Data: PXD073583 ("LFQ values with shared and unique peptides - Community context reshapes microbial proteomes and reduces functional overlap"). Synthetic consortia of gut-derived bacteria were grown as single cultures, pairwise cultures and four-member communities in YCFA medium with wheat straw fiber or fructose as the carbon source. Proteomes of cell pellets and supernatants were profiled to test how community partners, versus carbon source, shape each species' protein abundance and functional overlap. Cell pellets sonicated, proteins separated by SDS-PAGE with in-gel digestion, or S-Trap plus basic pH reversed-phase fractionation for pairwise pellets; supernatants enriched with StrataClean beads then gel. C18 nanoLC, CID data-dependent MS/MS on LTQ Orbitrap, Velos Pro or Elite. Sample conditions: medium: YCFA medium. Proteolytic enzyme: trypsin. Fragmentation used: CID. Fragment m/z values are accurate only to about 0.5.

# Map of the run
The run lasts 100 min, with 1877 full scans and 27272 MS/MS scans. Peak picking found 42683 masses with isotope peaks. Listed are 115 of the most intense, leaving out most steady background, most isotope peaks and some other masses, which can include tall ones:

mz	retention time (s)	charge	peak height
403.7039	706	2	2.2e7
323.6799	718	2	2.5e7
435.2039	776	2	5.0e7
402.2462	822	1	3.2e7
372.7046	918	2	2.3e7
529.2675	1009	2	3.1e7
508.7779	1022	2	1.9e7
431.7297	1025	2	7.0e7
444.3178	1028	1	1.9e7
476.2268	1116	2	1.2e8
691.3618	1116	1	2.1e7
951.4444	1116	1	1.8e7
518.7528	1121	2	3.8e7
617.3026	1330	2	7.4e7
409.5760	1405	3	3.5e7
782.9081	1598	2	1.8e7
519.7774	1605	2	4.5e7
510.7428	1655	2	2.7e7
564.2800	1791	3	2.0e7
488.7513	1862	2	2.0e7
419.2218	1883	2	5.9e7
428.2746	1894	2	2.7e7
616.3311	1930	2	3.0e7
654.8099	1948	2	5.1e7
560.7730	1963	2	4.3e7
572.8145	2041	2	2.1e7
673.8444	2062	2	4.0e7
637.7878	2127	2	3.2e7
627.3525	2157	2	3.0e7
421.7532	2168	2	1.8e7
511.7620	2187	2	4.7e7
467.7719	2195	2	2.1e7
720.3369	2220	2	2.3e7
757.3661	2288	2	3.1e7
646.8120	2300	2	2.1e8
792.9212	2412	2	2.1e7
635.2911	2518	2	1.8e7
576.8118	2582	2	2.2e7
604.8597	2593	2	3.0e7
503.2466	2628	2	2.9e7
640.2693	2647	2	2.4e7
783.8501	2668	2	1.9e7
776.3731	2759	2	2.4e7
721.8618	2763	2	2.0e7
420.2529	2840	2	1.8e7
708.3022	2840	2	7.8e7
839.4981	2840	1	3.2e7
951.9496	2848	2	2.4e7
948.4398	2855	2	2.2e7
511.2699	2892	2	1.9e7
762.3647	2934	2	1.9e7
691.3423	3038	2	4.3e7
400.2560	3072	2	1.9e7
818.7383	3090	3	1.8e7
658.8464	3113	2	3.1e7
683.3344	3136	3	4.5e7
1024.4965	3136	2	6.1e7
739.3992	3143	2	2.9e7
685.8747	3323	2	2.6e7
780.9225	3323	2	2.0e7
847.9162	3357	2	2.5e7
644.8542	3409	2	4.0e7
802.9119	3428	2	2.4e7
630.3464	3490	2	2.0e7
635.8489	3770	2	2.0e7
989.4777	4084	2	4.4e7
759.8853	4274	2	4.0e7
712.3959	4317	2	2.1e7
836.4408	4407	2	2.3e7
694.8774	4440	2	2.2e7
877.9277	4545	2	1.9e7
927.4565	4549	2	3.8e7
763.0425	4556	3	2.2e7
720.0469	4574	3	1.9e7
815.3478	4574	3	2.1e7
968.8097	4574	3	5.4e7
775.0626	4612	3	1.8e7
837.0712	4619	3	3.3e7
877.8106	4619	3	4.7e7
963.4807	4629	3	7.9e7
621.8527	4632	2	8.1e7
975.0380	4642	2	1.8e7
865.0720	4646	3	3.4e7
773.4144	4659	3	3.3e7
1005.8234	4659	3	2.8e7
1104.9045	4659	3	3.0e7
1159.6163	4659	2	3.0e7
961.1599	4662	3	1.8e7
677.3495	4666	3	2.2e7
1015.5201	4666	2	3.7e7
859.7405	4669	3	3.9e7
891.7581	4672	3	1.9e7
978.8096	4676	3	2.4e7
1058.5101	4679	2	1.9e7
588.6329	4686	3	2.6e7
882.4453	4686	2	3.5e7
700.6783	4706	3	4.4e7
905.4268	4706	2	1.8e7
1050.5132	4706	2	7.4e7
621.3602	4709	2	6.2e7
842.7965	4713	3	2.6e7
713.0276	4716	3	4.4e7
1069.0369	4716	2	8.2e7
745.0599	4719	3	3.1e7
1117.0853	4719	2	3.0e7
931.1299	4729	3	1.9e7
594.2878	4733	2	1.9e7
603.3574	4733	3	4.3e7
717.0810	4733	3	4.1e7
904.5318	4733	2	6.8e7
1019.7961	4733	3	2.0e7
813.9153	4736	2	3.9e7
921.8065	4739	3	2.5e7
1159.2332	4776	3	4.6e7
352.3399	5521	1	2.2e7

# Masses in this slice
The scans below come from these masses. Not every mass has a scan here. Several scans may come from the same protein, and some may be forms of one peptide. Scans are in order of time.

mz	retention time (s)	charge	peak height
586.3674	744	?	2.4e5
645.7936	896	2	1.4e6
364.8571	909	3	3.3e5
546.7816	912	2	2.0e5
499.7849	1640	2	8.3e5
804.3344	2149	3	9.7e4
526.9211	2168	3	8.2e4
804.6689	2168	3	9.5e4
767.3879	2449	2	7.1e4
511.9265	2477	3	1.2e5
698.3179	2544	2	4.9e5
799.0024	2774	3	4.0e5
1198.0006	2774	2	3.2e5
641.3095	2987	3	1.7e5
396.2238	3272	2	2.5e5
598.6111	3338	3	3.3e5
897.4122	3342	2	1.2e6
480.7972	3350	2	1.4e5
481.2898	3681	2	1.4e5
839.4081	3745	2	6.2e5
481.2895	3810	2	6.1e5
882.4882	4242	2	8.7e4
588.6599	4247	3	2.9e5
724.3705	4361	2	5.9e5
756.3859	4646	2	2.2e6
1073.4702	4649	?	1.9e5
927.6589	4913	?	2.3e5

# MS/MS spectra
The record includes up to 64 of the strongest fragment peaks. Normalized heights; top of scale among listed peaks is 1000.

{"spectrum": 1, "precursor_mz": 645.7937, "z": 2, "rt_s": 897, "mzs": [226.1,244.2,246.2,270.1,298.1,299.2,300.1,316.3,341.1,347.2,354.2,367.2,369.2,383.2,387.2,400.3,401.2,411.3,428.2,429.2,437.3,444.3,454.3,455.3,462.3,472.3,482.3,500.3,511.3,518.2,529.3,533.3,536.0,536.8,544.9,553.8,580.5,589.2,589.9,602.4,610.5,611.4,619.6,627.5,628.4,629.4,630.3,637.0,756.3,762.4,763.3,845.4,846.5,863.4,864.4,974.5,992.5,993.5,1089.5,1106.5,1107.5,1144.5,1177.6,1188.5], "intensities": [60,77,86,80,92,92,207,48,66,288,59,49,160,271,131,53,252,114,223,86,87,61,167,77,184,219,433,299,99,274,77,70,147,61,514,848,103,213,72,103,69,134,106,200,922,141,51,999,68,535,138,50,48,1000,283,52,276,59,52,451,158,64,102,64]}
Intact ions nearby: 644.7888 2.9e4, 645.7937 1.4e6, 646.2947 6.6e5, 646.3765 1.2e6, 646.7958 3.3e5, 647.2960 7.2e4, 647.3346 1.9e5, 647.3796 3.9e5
Leading candidate: IANETDENQEK
P(correct): 99%
Other contenders: none
Peaks accounted for:
299.2,b3
387.2,y3-17
400.3,a4
411.3,b4-17
428.2,b4
429.2,b4 13C
500.3,y4-18
511.3,b5-18
518.2,y4
529.3,b5
544.9,y9-18^2
553.8,y9^2
589.2,y10^2
637.0,parent-18^2
756.3,b7-17
762.4,y6
763.3,y6 13C
845.4,y7-18
863.4,y7
864.4,y7 13C
974.5,y8-18
992.5,y8
993.5,y8 13C
1089.5,y9-17
1106.5,y9
1107.5,y9 13C
1144.5,b10
1177.6,y10

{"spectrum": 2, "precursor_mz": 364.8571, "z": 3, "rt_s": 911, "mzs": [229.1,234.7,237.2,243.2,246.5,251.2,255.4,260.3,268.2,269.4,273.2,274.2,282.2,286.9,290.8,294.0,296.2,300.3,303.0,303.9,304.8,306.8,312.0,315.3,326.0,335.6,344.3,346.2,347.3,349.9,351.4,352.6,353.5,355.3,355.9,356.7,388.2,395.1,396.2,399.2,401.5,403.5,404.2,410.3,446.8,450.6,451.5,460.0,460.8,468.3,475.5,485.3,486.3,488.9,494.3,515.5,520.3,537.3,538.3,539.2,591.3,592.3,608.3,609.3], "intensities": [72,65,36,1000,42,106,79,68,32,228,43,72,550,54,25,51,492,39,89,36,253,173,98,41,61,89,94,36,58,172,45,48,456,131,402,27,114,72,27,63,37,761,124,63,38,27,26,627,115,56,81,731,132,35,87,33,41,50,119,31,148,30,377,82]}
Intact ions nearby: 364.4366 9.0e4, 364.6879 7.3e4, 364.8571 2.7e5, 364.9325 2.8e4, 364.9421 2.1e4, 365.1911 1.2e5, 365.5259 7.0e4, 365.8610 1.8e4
Leading candidate: AAHDVNPNVR
P(correct): 99%
Other contenders: none
Peaks accounted for:
243.2,y4^2
274.2,y2
304.8,b6^2
344.3,b7-18^2
349.9,y6^2
353.5,b7^2
388.2,y3
395.1,b4
396.2,b4 13C
460.0,b9^2
485.3,y4
486.3,y4 13C
494.3,b5
608.3,b6
609.3,b6 13C

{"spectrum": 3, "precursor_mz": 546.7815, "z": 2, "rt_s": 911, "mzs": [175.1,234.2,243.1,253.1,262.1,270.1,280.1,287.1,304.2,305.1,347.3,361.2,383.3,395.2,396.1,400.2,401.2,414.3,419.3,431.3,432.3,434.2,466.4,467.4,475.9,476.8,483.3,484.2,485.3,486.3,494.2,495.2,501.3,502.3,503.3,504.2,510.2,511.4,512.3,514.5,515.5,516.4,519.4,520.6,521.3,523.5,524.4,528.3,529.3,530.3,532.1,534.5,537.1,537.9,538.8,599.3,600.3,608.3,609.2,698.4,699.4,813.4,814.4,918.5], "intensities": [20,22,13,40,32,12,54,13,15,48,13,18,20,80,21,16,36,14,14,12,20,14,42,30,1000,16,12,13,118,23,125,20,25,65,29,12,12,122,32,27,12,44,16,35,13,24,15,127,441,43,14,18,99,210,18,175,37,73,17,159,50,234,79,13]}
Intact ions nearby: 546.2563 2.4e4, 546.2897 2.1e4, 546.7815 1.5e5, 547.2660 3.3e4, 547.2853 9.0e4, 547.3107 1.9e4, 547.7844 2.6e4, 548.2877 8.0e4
Same neutral mass as scan 2, at another charge and at about the same time. Shared peaks include scan 2's b4, b5, b6 and y4.
Leading candidate: AAHDVNPNVR
P(correct): 99%
Other contenders: none
Peaks accounted for:
175.1,y1
262.1,b3-18
280.1,b3
395.2,b4
396.1,b4 13C
475.9,y8^2
485.3,y4
486.3,y4 13C
494.2,b5
495.2,b5 13C
511.4,y9^2
537.9,parent-18^2
599.3,y5
600.3,y5 13C
608.3,b6
609.2,b6 13C
698.4,y6
699.4,y6 13C
813.4,y7
814.4,y7 13C

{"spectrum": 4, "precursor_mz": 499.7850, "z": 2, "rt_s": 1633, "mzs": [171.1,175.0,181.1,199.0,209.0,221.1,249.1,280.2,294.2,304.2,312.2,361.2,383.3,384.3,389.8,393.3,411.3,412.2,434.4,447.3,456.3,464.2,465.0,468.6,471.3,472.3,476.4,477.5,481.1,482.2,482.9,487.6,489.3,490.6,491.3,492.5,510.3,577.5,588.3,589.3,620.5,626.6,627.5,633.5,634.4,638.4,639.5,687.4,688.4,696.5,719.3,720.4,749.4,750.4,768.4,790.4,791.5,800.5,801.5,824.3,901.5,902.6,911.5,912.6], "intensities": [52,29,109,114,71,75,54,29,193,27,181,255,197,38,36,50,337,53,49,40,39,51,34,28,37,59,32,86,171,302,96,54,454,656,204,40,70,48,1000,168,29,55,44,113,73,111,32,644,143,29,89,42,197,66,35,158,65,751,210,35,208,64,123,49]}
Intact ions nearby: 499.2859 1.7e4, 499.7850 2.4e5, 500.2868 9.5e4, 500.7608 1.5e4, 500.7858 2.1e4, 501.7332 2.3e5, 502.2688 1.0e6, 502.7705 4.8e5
Leading candidate: PTLVVQGER
P(correct): 99%
Other contenders: none
Peaks accounted for:
171.1,a2
175.0,y1
181.1,b2-18
199.0,b2
294.2,b3-18
304.2,y2
312.2,b3
361.2,y3
383.3,a4
393.3,b4-18
411.3,b4
412.2,b4 13C
471.3,y4-18
472.3,y4-17
489.3,y4
490.6,parent-18^2
510.3,b5
588.3,y5
589.3,y5 13C
620.5,b6-18
638.4,b6
639.5,b6 13C
687.4,y6
688.4,y6 13C
800.5,y7
801.5,y7 13C
901.5,y8
902.6,y8 13C

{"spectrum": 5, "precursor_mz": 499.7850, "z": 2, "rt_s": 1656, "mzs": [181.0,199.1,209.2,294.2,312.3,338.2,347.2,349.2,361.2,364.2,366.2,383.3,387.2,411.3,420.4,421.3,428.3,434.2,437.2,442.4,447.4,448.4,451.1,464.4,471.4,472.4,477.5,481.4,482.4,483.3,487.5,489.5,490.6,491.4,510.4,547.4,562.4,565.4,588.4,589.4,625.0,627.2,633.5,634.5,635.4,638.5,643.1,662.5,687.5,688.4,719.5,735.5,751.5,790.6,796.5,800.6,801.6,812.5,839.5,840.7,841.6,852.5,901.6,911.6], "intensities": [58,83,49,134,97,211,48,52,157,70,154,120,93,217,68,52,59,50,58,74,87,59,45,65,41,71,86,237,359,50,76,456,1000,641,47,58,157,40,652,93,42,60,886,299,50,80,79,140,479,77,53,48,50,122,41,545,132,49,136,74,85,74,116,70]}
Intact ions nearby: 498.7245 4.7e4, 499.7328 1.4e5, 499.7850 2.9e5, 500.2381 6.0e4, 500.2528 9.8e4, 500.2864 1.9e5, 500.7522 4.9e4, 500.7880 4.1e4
The same precursor as scan 4 and at about the same time. The peaks in common include scan 4's b5, b6, y3, y4, y5, y6, y7 and y8.
Leading candidate: PTLVVQGER
P(correct): 99%
Other contenders: none
Peaks accounted for:
199.1,b2
294.2,b3-18
312.3,b3
361.2,y3
383.3,a4
411.3,b4
471.4,y4-18
472.4,y4-17
489.5,y4
490.6,parent-18^2
510.4,b5
588.4,y5
589.4,y5 13C
638.5,b6
687.5,y6
688.4,y6 13C
796.5,a8
800.6,y7
801.6,y7 13C
901.6,y8

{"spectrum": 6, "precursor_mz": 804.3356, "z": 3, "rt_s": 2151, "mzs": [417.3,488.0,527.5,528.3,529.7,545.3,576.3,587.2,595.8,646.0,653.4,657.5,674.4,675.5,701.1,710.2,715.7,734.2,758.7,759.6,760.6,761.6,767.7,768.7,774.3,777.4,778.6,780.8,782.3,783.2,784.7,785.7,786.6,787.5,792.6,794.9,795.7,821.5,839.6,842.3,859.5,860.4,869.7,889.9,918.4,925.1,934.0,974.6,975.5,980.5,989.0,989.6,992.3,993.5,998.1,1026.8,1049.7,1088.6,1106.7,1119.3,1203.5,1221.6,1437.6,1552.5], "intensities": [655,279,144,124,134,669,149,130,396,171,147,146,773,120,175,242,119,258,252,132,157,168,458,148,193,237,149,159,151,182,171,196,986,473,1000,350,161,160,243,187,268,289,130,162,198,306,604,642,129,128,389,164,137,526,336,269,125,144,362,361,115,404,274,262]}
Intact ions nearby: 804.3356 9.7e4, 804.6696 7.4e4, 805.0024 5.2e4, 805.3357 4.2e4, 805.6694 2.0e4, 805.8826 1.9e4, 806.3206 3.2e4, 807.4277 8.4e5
Leading candidate: ALEDM[Oxidation]GTSGDLDSEDGQEQGGQR
P(correct): 99%
Other contenders: none
Peaks accounted for:
417.3,y4
488.0,y9^2
545.3,y5
576.3,b5
595.8,y11^2
646.0,b13-18^2
653.4,y12^2
674.4,y6
675.5,y6 13C
701.1,y13-18^2
710.2,y13^2
734.2,b7
767.7,y14^2
821.5,b8
839.6,y16^2
859.5,y8
860.4,b9-18 or b17-18^2
869.7,b17^2
889.9,y17^2
918.4,y18^2
925.1,b18-18^2
934.0,b18^2
974.6,y9
975.5,y9 13C
989.0,b19-18^2
992.3,y19^2
993.5,b10
998.1,b19^2
1026.8,b20^2
1049.7,y20^2
1088.6,b11-18
1106.7,b11
1119.3,b22^2
1203.5,b12-18
1221.6,b12
1437.6,b14
1552.5,b15

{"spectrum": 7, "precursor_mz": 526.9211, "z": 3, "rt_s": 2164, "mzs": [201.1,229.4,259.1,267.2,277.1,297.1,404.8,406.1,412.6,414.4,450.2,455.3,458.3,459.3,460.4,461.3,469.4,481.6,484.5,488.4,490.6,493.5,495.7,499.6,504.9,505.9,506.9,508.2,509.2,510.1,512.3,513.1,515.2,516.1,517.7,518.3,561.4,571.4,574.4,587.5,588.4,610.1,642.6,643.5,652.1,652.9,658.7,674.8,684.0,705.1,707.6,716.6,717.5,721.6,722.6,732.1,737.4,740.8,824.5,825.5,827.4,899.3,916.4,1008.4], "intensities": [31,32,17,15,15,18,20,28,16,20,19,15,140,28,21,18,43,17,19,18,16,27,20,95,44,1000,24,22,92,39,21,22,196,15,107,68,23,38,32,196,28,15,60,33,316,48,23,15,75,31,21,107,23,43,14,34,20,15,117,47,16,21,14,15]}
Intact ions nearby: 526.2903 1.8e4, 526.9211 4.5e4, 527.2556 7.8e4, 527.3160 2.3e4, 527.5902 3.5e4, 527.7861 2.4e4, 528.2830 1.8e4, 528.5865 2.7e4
Leading candidate: M[Oxidation]EEMRDEALPITK
P(correct): 99%
Other contenders: none
Peaks accounted for:
406.1,b3
458.3,y4
459.3,y4 13C
469.4,b7^2
504.9,b8^2
509.2,a4
561.4,b9^2
571.4,y5
587.5,y10^2
652.1,y11^2
716.6,y12^2

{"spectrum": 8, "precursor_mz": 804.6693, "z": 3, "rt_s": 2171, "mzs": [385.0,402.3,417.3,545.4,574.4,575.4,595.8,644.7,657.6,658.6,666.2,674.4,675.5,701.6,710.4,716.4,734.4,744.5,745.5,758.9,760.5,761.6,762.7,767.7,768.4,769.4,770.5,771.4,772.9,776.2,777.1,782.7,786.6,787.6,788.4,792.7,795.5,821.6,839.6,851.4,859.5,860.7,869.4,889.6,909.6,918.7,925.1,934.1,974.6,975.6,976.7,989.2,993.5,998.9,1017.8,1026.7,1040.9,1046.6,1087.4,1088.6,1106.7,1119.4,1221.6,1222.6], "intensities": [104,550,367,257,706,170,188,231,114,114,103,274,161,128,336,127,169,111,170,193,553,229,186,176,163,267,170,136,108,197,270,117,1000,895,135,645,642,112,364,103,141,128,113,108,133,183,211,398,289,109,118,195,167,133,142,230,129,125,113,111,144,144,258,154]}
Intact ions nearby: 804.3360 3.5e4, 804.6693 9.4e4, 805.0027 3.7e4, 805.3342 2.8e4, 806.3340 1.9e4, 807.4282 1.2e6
Leading candidate: ALEDM[Oxidation]GTSGDLDSEDGQEQGGQR at M+1
P(correct): 99%
Other contenders: none
Peaks accounted for:
417.3,y4
595.8,y11^2
674.4,y6
734.4,b7
767.7,y14^2
777.1,b15^2
839.6,y16^2
859.5,y8
869.4,b17^2
918.7,y18^2
934.1,b18^2
974.6,y9
975.6,y9 13C
993.5,b10
1026.7,b20^2
1221.6,b12
1222.6,b12 13C

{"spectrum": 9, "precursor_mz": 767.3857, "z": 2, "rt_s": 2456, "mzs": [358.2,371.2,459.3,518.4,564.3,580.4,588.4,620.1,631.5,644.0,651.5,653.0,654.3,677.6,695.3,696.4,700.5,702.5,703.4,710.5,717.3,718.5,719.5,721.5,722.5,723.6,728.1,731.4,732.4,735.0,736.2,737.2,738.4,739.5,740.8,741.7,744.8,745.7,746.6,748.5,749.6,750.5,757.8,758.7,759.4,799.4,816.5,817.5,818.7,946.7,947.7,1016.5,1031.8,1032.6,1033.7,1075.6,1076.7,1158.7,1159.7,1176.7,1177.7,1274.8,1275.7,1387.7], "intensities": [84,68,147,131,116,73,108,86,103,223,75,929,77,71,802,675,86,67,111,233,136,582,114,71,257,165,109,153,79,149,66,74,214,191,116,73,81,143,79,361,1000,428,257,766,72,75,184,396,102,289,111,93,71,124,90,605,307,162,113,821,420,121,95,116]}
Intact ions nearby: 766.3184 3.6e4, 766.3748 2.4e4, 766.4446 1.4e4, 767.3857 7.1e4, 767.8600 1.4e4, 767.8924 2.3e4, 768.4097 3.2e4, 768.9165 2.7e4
Leading candidate: NDKTEEVSLEELK
P(correct): 99%
Other contenders: none
Peaks accounted for:
358.2,b3
371.2,y3-18
459.3,b4
518.4,y4
588.4,b5
631.5,y5
644.0,y11-18^2
653.0,y11^2
710.5,y12^2
717.3,b6
718.5,y6
719.5,y6 13C
758.7,parent-18^2
799.4,b7-17
816.5,b7
817.5,y7
818.7,y7 13C
946.7,y8
947.7,y8 13C
1016.5,b9
1075.6,y9
1076.7,y9 13C
1158.7,y10-18
1159.7,y10-18 13C
1176.7,y10
1177.7,y10 13C
1274.8,b11
1275.7,b11 13C
1387.7,b12

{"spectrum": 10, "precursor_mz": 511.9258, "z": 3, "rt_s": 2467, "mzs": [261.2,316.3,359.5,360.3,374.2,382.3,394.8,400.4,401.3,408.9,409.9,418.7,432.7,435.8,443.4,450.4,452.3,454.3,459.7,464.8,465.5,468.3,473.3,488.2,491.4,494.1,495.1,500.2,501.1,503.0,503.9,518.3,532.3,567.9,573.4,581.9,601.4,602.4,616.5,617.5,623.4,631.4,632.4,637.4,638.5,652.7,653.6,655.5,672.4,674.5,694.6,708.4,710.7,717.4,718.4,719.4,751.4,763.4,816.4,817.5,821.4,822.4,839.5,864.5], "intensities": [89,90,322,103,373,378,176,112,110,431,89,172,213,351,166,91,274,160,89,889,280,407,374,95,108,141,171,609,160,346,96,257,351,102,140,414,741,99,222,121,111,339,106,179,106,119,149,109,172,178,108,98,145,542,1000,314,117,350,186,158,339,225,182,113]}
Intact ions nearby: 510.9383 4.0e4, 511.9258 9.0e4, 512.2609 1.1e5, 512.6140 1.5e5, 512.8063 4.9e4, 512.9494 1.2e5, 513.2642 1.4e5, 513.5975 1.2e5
Same neutral mass as scan 9, in a different charge state and at about the same time. Shared peaks include scan 9's b6, b7, y4, y5, y6 and y12^2.
Leading candidate: NDKTEEVSLEELK
P(correct): 99%
Other contenders: none
Peaks accounted for:
359.5,b6^2 or y6^2
408.9,b7^2
435.8,y11^3
452.3,b8^2
518.3,y4
573.4,b10^2
631.4,y5
632.4,y5 13C
694.6,b12^2
710.7,y12^2
717.4,b6
718.4,y6
719.4,y6 13C
816.4,b7

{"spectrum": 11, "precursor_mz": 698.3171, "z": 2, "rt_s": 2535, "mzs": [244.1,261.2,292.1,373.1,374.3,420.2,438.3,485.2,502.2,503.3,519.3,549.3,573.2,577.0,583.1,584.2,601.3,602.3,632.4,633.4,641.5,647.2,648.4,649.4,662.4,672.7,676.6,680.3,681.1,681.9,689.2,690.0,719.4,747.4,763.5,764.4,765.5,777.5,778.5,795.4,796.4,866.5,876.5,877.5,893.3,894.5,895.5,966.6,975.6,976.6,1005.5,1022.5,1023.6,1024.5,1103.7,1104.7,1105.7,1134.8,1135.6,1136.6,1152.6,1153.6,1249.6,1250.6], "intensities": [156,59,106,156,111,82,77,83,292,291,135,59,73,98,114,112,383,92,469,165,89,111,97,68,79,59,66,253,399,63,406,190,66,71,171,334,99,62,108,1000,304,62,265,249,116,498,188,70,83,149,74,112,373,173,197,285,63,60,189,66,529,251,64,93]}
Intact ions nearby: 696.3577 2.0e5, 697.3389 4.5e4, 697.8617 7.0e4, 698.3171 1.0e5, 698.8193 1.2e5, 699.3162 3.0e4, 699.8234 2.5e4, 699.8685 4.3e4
Leading candidate: NEEEVYEELNK
P(correct): 99%
Other contenders: none
Peaks accounted for:
244.1,b2
261.2,y2
373.1,b3
374.3,y3
485.2,b4-17
502.2,b4
503.3,y4
573.2,a5
577.0,y9^2
601.3,b5
602.3,b5 13C
632.4,y5
633.4,y5 13C
641.5,y10^2
689.2,parent-18^2
747.4,b6-17
764.4,b6
765.5,b6 13C
777.5,y6-18
778.5,y6-17
795.4,y6
796.4,y6 13C
876.5,y7-18
893.3,b7
894.5,y7
895.5,y7 13C
1022.5,b8
1023.6,y8
1024.5,y8 13C
1135.6,b9 or y9-17
1152.6,y9
1153.6,y9 13C
1249.6,b10

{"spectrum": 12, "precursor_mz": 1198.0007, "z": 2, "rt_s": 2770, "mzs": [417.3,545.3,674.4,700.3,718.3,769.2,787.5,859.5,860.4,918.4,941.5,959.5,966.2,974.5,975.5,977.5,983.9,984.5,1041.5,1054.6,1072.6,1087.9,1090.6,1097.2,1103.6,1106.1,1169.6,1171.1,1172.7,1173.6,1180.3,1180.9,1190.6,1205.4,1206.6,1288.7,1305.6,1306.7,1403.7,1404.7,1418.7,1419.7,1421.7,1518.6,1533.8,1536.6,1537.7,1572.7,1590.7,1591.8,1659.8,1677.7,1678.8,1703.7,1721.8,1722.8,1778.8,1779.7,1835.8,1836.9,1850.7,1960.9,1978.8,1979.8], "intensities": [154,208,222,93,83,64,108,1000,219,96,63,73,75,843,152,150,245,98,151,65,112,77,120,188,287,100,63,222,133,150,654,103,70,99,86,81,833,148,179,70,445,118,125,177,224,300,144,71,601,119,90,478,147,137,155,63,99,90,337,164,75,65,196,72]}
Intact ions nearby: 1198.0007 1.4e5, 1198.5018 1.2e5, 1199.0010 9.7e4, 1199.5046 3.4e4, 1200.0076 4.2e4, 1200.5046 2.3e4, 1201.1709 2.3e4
Compared with scan 6, this peptide measures about 16.00 Da lighter. The peaks in common include scan 6's y4, y5, y6, y8, y9 and y18^2. Shifted by that mass: that scan's b7 to 718.3, b10 to 977.5, b11 to 1090.6, b14 to 1421.7, b15 to 1536.6.
Leading candidate: ALEDMGTSGDLDSEDGQEQGGQR
P(correct): 99%
Other contenders: none
Peaks accounted for:
417.3,y4
545.3,y5
674.4,y6
700.3,b7-18
718.3,b7
787.5,b8-18
859.5,y8
860.4,y8 13C
918.4,y18^2
959.5,b10-18
974.5,y9
975.5,y9 13C
977.5,b10
983.9,y19^2
1041.5,y20^2
1072.6,b11-18
1090.6,b11
1097.2,y21-18^2
1103.6,y10
1106.1,y21^2
1173.6,y11-17
1190.6,y11
1305.6,y12
1306.7,y12 13C
1403.7,b14-18
1404.7,b14-18 13C
1418.7,y13
1419.7,y13 13C
1421.7,b14
1518.6,b15-18
1533.8,y14
1536.6,b15
1537.7,b15 13C
1572.7,y15-18
1590.7,y15
1591.8,y15 13C
1659.8,y16-18
1677.7,y16
1678.8,y16 13C
1703.7,b17-18
1721.8,b17
1722.8,b17 13C
1778.8,y17
1779.7,y17 13C
1835.8,y18
1836.9,y18 13C
1850.7,b18
1960.9,b19-18
1978.8,b19
1979.8,b19 13C

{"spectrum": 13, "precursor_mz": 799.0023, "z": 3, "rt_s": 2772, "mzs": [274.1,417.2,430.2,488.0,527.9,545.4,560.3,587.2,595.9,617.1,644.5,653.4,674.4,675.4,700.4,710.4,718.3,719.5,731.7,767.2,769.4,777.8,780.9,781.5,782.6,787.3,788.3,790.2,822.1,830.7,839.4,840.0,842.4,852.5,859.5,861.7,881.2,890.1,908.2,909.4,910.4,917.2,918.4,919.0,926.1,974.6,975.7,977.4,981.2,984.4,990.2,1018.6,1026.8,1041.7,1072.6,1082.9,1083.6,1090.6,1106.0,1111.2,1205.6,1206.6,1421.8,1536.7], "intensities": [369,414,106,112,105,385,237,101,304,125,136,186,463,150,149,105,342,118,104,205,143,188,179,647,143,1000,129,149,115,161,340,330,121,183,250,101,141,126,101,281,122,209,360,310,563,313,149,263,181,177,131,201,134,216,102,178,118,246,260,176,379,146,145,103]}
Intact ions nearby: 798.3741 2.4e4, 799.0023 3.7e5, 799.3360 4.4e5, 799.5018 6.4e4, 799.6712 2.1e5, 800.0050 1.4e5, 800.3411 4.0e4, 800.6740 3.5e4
The same neutral mass as scan 12, in a different charge state and at about the same time. Shared peaks include that scan's y4, y5, y6, y8, y9, y18^2, y20^2 and y21^2.
Leading candidate: ALEDMGTSGDLDSEDGQEQGGQR
P(correct): 99%
Other contenders: none
Peaks accounted for:
417.2,y4
488.0,y9^2
545.4,y5
560.3,b5
595.9,y11^2
653.4,y12^2
674.4,y6
675.4,y6 13C
700.4,b7-18
718.3,b7
767.2,y14^2
839.4,y16^2
842.4,y8-17
852.5,b17-18^2
859.5,y8
861.7,b17^2
890.1,y17^2
909.4,y18-18^2
918.4,y18^2
926.1,b18^2
974.6,y9
975.7,y9 13C
977.4,b10
984.4,y19^2
990.2,b19^2
1018.6,b20^2
1041.7,y20^2
1072.6,b11-18
1090.6,b11
1106.0,y21^2
1111.2,b22^2
1205.6,b12
1206.6,b12 13C
1421.8,b14
1536.7,b15

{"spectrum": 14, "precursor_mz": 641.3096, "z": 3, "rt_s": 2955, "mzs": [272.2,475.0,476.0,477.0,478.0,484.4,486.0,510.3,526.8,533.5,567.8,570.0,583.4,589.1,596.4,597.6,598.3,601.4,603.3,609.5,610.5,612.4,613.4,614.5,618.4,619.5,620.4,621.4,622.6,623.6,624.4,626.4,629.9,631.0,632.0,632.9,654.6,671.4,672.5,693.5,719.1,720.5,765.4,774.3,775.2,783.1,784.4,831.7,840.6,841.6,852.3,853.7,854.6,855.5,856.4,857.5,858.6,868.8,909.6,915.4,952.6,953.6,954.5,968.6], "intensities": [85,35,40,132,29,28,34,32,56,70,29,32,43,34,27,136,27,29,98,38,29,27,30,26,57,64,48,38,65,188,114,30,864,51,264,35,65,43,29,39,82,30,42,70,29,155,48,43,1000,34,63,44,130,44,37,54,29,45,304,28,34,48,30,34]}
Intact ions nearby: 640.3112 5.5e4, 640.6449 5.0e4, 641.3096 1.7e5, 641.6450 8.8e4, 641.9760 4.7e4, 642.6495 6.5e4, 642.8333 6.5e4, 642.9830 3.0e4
Leading candidate: NQDQEIENVSEDFVKK
P(correct): 99%
Other contenders: none
Peaks accounted for:
597.6,y10^2 or y15-18^3
603.3,y15^3
618.4,y5-18
719.1,y12^2
765.4,y6
783.1,y13^2
840.6,y14^2
852.3,y7

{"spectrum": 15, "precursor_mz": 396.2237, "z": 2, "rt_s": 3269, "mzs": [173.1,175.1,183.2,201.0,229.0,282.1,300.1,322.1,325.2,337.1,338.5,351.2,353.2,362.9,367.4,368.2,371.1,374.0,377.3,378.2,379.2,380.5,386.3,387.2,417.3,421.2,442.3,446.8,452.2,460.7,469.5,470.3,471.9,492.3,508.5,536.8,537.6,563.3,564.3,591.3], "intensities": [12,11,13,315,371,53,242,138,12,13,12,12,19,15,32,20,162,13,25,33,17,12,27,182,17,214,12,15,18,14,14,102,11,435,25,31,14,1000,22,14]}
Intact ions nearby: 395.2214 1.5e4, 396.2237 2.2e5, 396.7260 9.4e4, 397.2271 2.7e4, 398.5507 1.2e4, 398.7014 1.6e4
Leading candidate: DLAAVFR
P(correct): 99%
Other contenders: none
Peaks accounted for:
201.0,a2
229.0,b2
282.1,b3-18
300.1,b3
322.1,y2
371.1,b4
387.2,parent-18^2
421.2,y3
470.3,b5
492.3,y4
563.3,y5
564.3,y5 13C

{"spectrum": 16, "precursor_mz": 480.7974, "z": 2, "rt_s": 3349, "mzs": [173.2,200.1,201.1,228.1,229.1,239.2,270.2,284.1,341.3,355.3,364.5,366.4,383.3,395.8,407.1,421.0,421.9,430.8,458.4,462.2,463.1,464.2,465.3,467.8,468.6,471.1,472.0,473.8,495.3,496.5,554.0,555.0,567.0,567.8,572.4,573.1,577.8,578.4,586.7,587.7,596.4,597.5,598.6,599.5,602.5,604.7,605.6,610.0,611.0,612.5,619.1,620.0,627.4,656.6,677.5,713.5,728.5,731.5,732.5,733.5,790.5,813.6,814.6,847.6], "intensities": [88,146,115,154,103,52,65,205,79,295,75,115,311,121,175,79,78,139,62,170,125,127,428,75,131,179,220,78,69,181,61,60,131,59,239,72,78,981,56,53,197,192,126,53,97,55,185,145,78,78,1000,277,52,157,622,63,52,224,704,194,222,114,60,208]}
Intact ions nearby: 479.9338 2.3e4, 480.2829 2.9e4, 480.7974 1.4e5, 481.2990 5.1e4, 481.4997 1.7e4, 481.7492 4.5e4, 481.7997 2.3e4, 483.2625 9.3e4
Leading candidate: IGLVIFNGK
P(correct): 99%
Other contenders: none
Peaks accounted for:
355.3,a4
383.3,b4
395.8,y7^2
465.3,y4
472.0,parent-18^2
496.5,b5
578.4,y5
677.5,y6
790.5,y7
814.6,b8
847.6,y8

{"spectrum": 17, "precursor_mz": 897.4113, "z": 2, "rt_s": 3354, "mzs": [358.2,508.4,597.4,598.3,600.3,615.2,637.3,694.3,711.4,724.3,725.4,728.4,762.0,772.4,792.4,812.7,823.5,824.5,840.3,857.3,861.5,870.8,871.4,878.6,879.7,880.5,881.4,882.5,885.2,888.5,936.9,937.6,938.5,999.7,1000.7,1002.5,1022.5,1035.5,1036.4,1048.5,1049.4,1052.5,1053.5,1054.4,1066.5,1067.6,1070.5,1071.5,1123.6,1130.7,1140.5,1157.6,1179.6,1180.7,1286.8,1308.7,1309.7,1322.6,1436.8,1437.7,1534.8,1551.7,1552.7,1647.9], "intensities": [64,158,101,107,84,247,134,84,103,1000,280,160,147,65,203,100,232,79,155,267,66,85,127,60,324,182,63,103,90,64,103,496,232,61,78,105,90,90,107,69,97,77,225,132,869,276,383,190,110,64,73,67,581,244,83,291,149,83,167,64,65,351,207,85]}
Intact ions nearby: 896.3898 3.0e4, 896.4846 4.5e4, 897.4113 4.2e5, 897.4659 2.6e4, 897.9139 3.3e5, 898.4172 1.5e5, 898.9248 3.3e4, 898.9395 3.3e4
Leading candidate: NQDQEIENVSEDFVK
P(correct): 99%
Other contenders: none
Peaks accounted for:
358.2,b3
508.4,y4
597.4,b5-18
598.3,b5-17
615.2,b5
637.3,y5
711.4,b6-17
724.3,y6
725.4,y6 13C
728.4,b6
823.5,y7
824.5,y7 13C
840.3,b7-17 or y14^2
857.3,b7
888.5,parent-18^2
937.6,y8
938.5,y8 13C
1048.5,y9-18
1049.4,y9-17
1052.5,b9-18
1053.5,b9-17
1054.4,b9-17 13C
1066.5,y9
1067.6,y9 13C
1070.5,b9
1071.5,b9 13C
1140.5,b10-17
1157.6,b10
1179.6,y10
1180.7,y10 13C
1308.7,y11
1309.7,y11 13C
1436.8,y12
1437.7,y12 13C
1534.8,y13-17
1551.7,y13
1552.7,y13 13C

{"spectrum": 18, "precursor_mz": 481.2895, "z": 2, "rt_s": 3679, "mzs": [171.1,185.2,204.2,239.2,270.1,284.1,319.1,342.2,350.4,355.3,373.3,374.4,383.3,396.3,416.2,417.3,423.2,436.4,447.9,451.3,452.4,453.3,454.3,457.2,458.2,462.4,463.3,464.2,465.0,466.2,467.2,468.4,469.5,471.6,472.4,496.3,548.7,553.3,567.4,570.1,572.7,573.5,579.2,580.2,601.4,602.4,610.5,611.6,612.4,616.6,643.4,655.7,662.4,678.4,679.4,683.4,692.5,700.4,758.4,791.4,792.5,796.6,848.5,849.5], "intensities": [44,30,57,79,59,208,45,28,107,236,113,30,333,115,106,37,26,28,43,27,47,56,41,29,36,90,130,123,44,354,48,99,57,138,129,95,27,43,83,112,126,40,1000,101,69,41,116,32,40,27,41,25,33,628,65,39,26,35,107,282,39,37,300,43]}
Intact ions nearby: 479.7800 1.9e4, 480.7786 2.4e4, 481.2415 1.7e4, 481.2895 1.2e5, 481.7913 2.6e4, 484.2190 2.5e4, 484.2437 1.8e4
Compared with scan 16, the neutral mass is about 0.98 Da heavier. The peaks in common include that scan's b4, b5 and y7^2.
Leading candidate: IGLVIFN[Deamidated]GK
P(correct): 99%
Other contenders: none
Peaks accounted for:
171.1,b2
204.2,y2
284.1,b3
319.1,y3
355.3,a4
383.3,b4
396.3,y7^2
466.2,y4
467.2,y4 13C
496.3,b5
579.2,y5
580.2,y5 13C
643.4,b6
678.4,y6
679.4,y6 13C
758.4,b7
791.4,y7
792.5,y7 13C
848.5,y8
849.5,y8 13C

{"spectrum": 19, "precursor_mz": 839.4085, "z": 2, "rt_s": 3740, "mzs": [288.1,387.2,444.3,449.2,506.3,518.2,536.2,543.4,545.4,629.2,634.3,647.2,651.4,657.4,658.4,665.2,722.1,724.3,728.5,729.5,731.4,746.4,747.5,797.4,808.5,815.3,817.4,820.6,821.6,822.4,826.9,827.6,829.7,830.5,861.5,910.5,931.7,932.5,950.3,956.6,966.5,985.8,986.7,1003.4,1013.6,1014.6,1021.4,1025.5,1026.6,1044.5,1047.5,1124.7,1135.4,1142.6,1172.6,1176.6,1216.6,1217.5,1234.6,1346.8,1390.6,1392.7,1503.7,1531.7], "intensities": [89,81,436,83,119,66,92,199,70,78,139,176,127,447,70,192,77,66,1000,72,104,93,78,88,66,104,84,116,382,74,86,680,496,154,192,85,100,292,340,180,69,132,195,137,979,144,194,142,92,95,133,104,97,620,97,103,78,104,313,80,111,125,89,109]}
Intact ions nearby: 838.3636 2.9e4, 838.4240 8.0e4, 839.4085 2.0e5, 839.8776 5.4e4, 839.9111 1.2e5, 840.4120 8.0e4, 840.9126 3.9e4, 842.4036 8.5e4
Leading candidate: TDDGFEGEVANVGVLR
P(correct): 99%
Other contenders: none
Peaks accounted for:
288.1,y2
387.2,y3
444.3,y4
518.2,b5-18
536.2,b5
543.4,y5
647.2,b6-18
657.4,y6
658.4,y6 13C
665.2,b6
728.5,y7
729.5,y7 13C
731.4,y14^2
827.6,y8
950.3,b9
956.6,y9
1003.4,b10-18
1013.6,y10
1014.6,y10 13C
1021.4,b10
1124.7,y11-18
1135.4,b11
1142.6,y11
1216.6,b12-18
1217.5,b12-17
1234.6,b12
1346.8,y13
1390.6,b14
1503.7,b15

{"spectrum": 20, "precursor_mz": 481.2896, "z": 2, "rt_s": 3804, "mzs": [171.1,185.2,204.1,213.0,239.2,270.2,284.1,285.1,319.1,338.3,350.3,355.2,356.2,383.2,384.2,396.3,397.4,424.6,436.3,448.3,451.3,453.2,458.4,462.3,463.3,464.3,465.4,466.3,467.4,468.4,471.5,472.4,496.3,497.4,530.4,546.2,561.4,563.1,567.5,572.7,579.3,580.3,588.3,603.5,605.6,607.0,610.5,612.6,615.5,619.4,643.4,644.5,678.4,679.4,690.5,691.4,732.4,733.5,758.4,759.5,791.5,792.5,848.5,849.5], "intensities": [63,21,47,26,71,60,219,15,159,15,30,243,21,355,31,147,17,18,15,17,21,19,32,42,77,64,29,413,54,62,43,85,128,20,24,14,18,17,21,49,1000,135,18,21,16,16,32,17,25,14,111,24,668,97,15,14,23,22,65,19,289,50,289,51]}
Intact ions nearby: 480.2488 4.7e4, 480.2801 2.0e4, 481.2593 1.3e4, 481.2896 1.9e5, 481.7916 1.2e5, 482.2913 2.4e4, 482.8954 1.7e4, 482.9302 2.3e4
Same precursor as scan 18, but 2 min later. Shared peaks include scan 18's y2, y3, y4, y5, y6, y7, y7^2 and y8.
Leading candidate: IGLVIFN[Deamidated]GK
P(correct): 99%
Other contenders: none
Peaks accounted for:
171.1,b2
204.1,y2
284.1,b3
319.1,y3
355.2,a4
383.2,b4
384.2,b4 13C
396.3,y7^2
466.3,y4
467.4,y4 13C
468.4,a5
472.4,parent-18^2
496.3,b5
497.4,b5 13C
579.3,y5
580.3,y5 13C
615.5,a6
643.4,b6
644.5,b6 13C
678.4,y6
679.4,y6 13C
758.4,b7
759.5,b7 13C
791.5,y7
792.5,y7 13C
848.5,y8
849.5,y8 13C

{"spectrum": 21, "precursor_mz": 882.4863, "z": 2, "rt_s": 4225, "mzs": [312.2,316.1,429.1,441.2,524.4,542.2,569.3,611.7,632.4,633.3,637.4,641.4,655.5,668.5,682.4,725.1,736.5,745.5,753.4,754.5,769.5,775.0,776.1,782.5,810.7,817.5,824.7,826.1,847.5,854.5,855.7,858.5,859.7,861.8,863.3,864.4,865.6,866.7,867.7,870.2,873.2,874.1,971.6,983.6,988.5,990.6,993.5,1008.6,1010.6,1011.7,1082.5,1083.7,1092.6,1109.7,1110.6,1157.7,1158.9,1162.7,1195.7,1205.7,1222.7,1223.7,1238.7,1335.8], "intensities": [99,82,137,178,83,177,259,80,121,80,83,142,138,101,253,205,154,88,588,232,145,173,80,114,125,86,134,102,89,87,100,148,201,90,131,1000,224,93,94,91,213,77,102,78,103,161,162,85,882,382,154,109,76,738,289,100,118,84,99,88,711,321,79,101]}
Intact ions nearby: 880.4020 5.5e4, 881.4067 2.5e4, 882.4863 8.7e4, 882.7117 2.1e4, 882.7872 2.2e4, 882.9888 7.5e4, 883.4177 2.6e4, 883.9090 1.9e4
Leading candidate: LSDLILVQEALQEHR
P(correct): 99%
Other contenders: none
Peaks accounted for:
312.2,y2
316.1,b3
429.1,b4
441.2,y3
524.4,b5-18
542.2,b5
569.3,y4
611.7,y10^2
637.4,b6-18
655.5,b6
668.5,y11^2
682.4,y5
725.1,y12^2
736.5,b7-18
753.4,y6
782.5,y13^2
826.1,y14^2
854.5,a8
864.4,y7-18 or b8-18
983.6,a9
993.5,y8-17 or b9-18
1010.6,y8
1082.5,b10
1083.7,b10 13C
1092.6,y9-17
1109.7,y9
1110.6,y9 13C
1195.7,b11
1222.7,y10
1223.7,y10 13C
1335.8,y11

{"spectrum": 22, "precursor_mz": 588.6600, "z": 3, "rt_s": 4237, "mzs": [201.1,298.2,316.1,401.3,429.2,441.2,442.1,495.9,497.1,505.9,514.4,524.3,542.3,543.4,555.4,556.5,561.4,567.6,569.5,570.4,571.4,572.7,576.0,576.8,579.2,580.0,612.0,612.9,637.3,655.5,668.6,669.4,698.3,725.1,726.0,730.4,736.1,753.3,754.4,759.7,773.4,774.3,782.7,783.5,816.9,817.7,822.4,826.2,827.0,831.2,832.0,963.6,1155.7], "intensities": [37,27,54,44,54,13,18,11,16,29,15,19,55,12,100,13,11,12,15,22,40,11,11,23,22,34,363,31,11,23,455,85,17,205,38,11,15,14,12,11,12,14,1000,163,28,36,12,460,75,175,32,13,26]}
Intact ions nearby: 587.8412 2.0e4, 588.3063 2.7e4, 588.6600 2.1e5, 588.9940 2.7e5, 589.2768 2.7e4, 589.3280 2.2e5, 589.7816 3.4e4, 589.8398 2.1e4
Same neutral mass as scan 21, at another charge and at about the same time. Recurring here: scan 21's b4, b5, b6, y10^2, y11^2, y12^2, y13^2 and y14^2.
Leading candidate: LSDLILVQEALQEHR
P(correct): 99%
Other contenders: none
Peaks accounted for:
201.1,b2
298.2,b3-18
316.1,b3
401.3,a4
429.2,b4
505.9,y8^2
542.3,b5
543.4,b5 13C
555.4,y9^2
612.0,y10^2
655.5,b6
668.6,y11^2
725.1,y12^2
782.7,y13^2
816.9,y14-18^2
826.2,y14^2

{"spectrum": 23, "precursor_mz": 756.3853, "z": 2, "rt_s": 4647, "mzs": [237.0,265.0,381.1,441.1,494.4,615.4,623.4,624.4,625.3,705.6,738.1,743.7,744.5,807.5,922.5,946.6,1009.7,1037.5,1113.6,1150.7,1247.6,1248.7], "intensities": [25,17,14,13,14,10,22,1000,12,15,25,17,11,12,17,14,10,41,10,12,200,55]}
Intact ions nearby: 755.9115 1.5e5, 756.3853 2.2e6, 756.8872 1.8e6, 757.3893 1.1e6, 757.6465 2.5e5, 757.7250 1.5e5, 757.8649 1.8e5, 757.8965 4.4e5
Leading candidate: TYPIDDAIEIFSK
P(correct): 99%
Other contenders: none
Peaks accounted for:
237.0,a2
494.4,y4
623.4,y5
624.4,y11^2
1037.5,y9
1113.6,b10-18
1247.6,y11
1248.7,y11 13C

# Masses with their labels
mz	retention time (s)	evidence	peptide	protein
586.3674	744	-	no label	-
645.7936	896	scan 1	IANETDENQEK	Cell fate regulator YaaT, PSP1 superfamily (Controls sporulation, competence, biofilm development) (A0A1M6AE41)
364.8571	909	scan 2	AAHDVNPNVR	Uridine kinase (A0A1M5YJ35)
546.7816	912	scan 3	AAHDVNPNVR	Uridine kinase (A0A1M5YJ35)
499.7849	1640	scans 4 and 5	PTLVVQGER	Uridine kinase (A0A1M5YJ35)
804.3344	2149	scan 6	ALEDM[Oxidation]GTSGDLDSEDGQEQGGQR	Cell fate regulator YaaT, PSP1 superfamily (Controls sporulation, competence, biofilm development) (A0A1M6AE41)
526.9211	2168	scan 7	M[Oxidation]EEMRDEALPITK	Uridine kinase (A0A1M5YJ35)
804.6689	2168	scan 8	ALEDM[Oxidation]GTSGDLDSEDGQEQGGQR at M+1	Cell fate regulator YaaT, PSP1 superfamily (Controls sporulation, competence, biofilm development) (A0A1M6AE41)
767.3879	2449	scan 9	NDKTEEVSLEELK	Cell fate regulator YaaT, PSP1 superfamily (Controls sporulation, competence, biofilm development) (A0A1M6AE41)
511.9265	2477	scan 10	NDKTEEVSLEELK	Cell fate regulator YaaT, PSP1 superfamily (Controls sporulation, competence, biofilm development) (A0A1M6AE41)
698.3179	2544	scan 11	NEEEVYEELNK	Cell fate regulator YaaT, PSP1 superfamily (Controls sporulation, competence, biofilm development) (A0A1M6AE41)
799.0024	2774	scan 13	ALEDMGTSGDLDSEDGQEQGGQR	Cell fate regulator YaaT, PSP1 superfamily (Controls sporulation, competence, biofilm development) (A0A1M6AE41)
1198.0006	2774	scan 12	ALEDMGTSGDLDSEDGQEQGGQR	Cell fate regulator YaaT, PSP1 superfamily (Controls sporulation, competence, biofilm development) (A0A1M6AE41)
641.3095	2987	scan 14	NQDQEIENVSEDFVKK	Uridine kinase (A0A1M5YJ35)
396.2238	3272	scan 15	DLAAVFR	Cell fate regulator YaaT, PSP1 superfamily (Controls sporulation, competence, biofilm development) (A0A1M6AE41)
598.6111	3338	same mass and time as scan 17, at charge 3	NQDQEIENVSEDFVK	Uridine kinase (A0A1M5YJ35)
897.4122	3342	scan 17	NQDQEIENVSEDFVK	Uridine kinase (A0A1M5YJ35)
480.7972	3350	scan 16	IGLVIFNGK	Uridine kinase (A0A1M5YJ35)
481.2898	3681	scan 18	IGLVIFN[Deamidated]GK	Uridine kinase (A0A1M5YJ35)
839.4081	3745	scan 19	TDDGFEGEVANVGVLR	Cell fate regulator YaaT, PSP1 superfamily (Controls sporulation, competence, biofilm development) (A0A1M6AE41)
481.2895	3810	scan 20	IGLVIFN[Deamidated]GK	Uridine kinase (A0A1M5YJ35)
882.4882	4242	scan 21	LSDLILVQEALQEHR	Uridine kinase (A0A1M5YJ35)
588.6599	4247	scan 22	LSDLILVQEALQEHR	Uridine kinase (A0A1M5YJ35)
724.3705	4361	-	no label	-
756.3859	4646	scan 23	TYPIDDAIEIFSK	Uridine kinase (A0A1M5YJ35)
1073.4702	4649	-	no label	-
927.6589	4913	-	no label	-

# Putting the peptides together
- Scans 1, 6, 8, 9, 10, 11, 12, 13, 15 and 19: 6 peptides of Cell fate regulator YaaT, PSP1 superfamily (Controls sporulation, competence, biofilm development) (SAMN02745229_02939, A0A1M6AE41, Butyrivibrio fibrisolvens). These scans cover residues 66-76, 132-138, 207-217, 228-243 and 281-316 of its 471 residues.
- Scans 2, 3, 4, 5, 7, 14, 16, 17, 18, 20, 21, 22 and 23: 8 peptides of Uridine kinase (SAMN02745229_01534, A0A1M5YJ35, Butyrivibrio fibrisolvens). These scans cover residues 2-10, 34-42, 81-90, 107-122, 127-139, 141-153 and 259-273 of its 552 residues.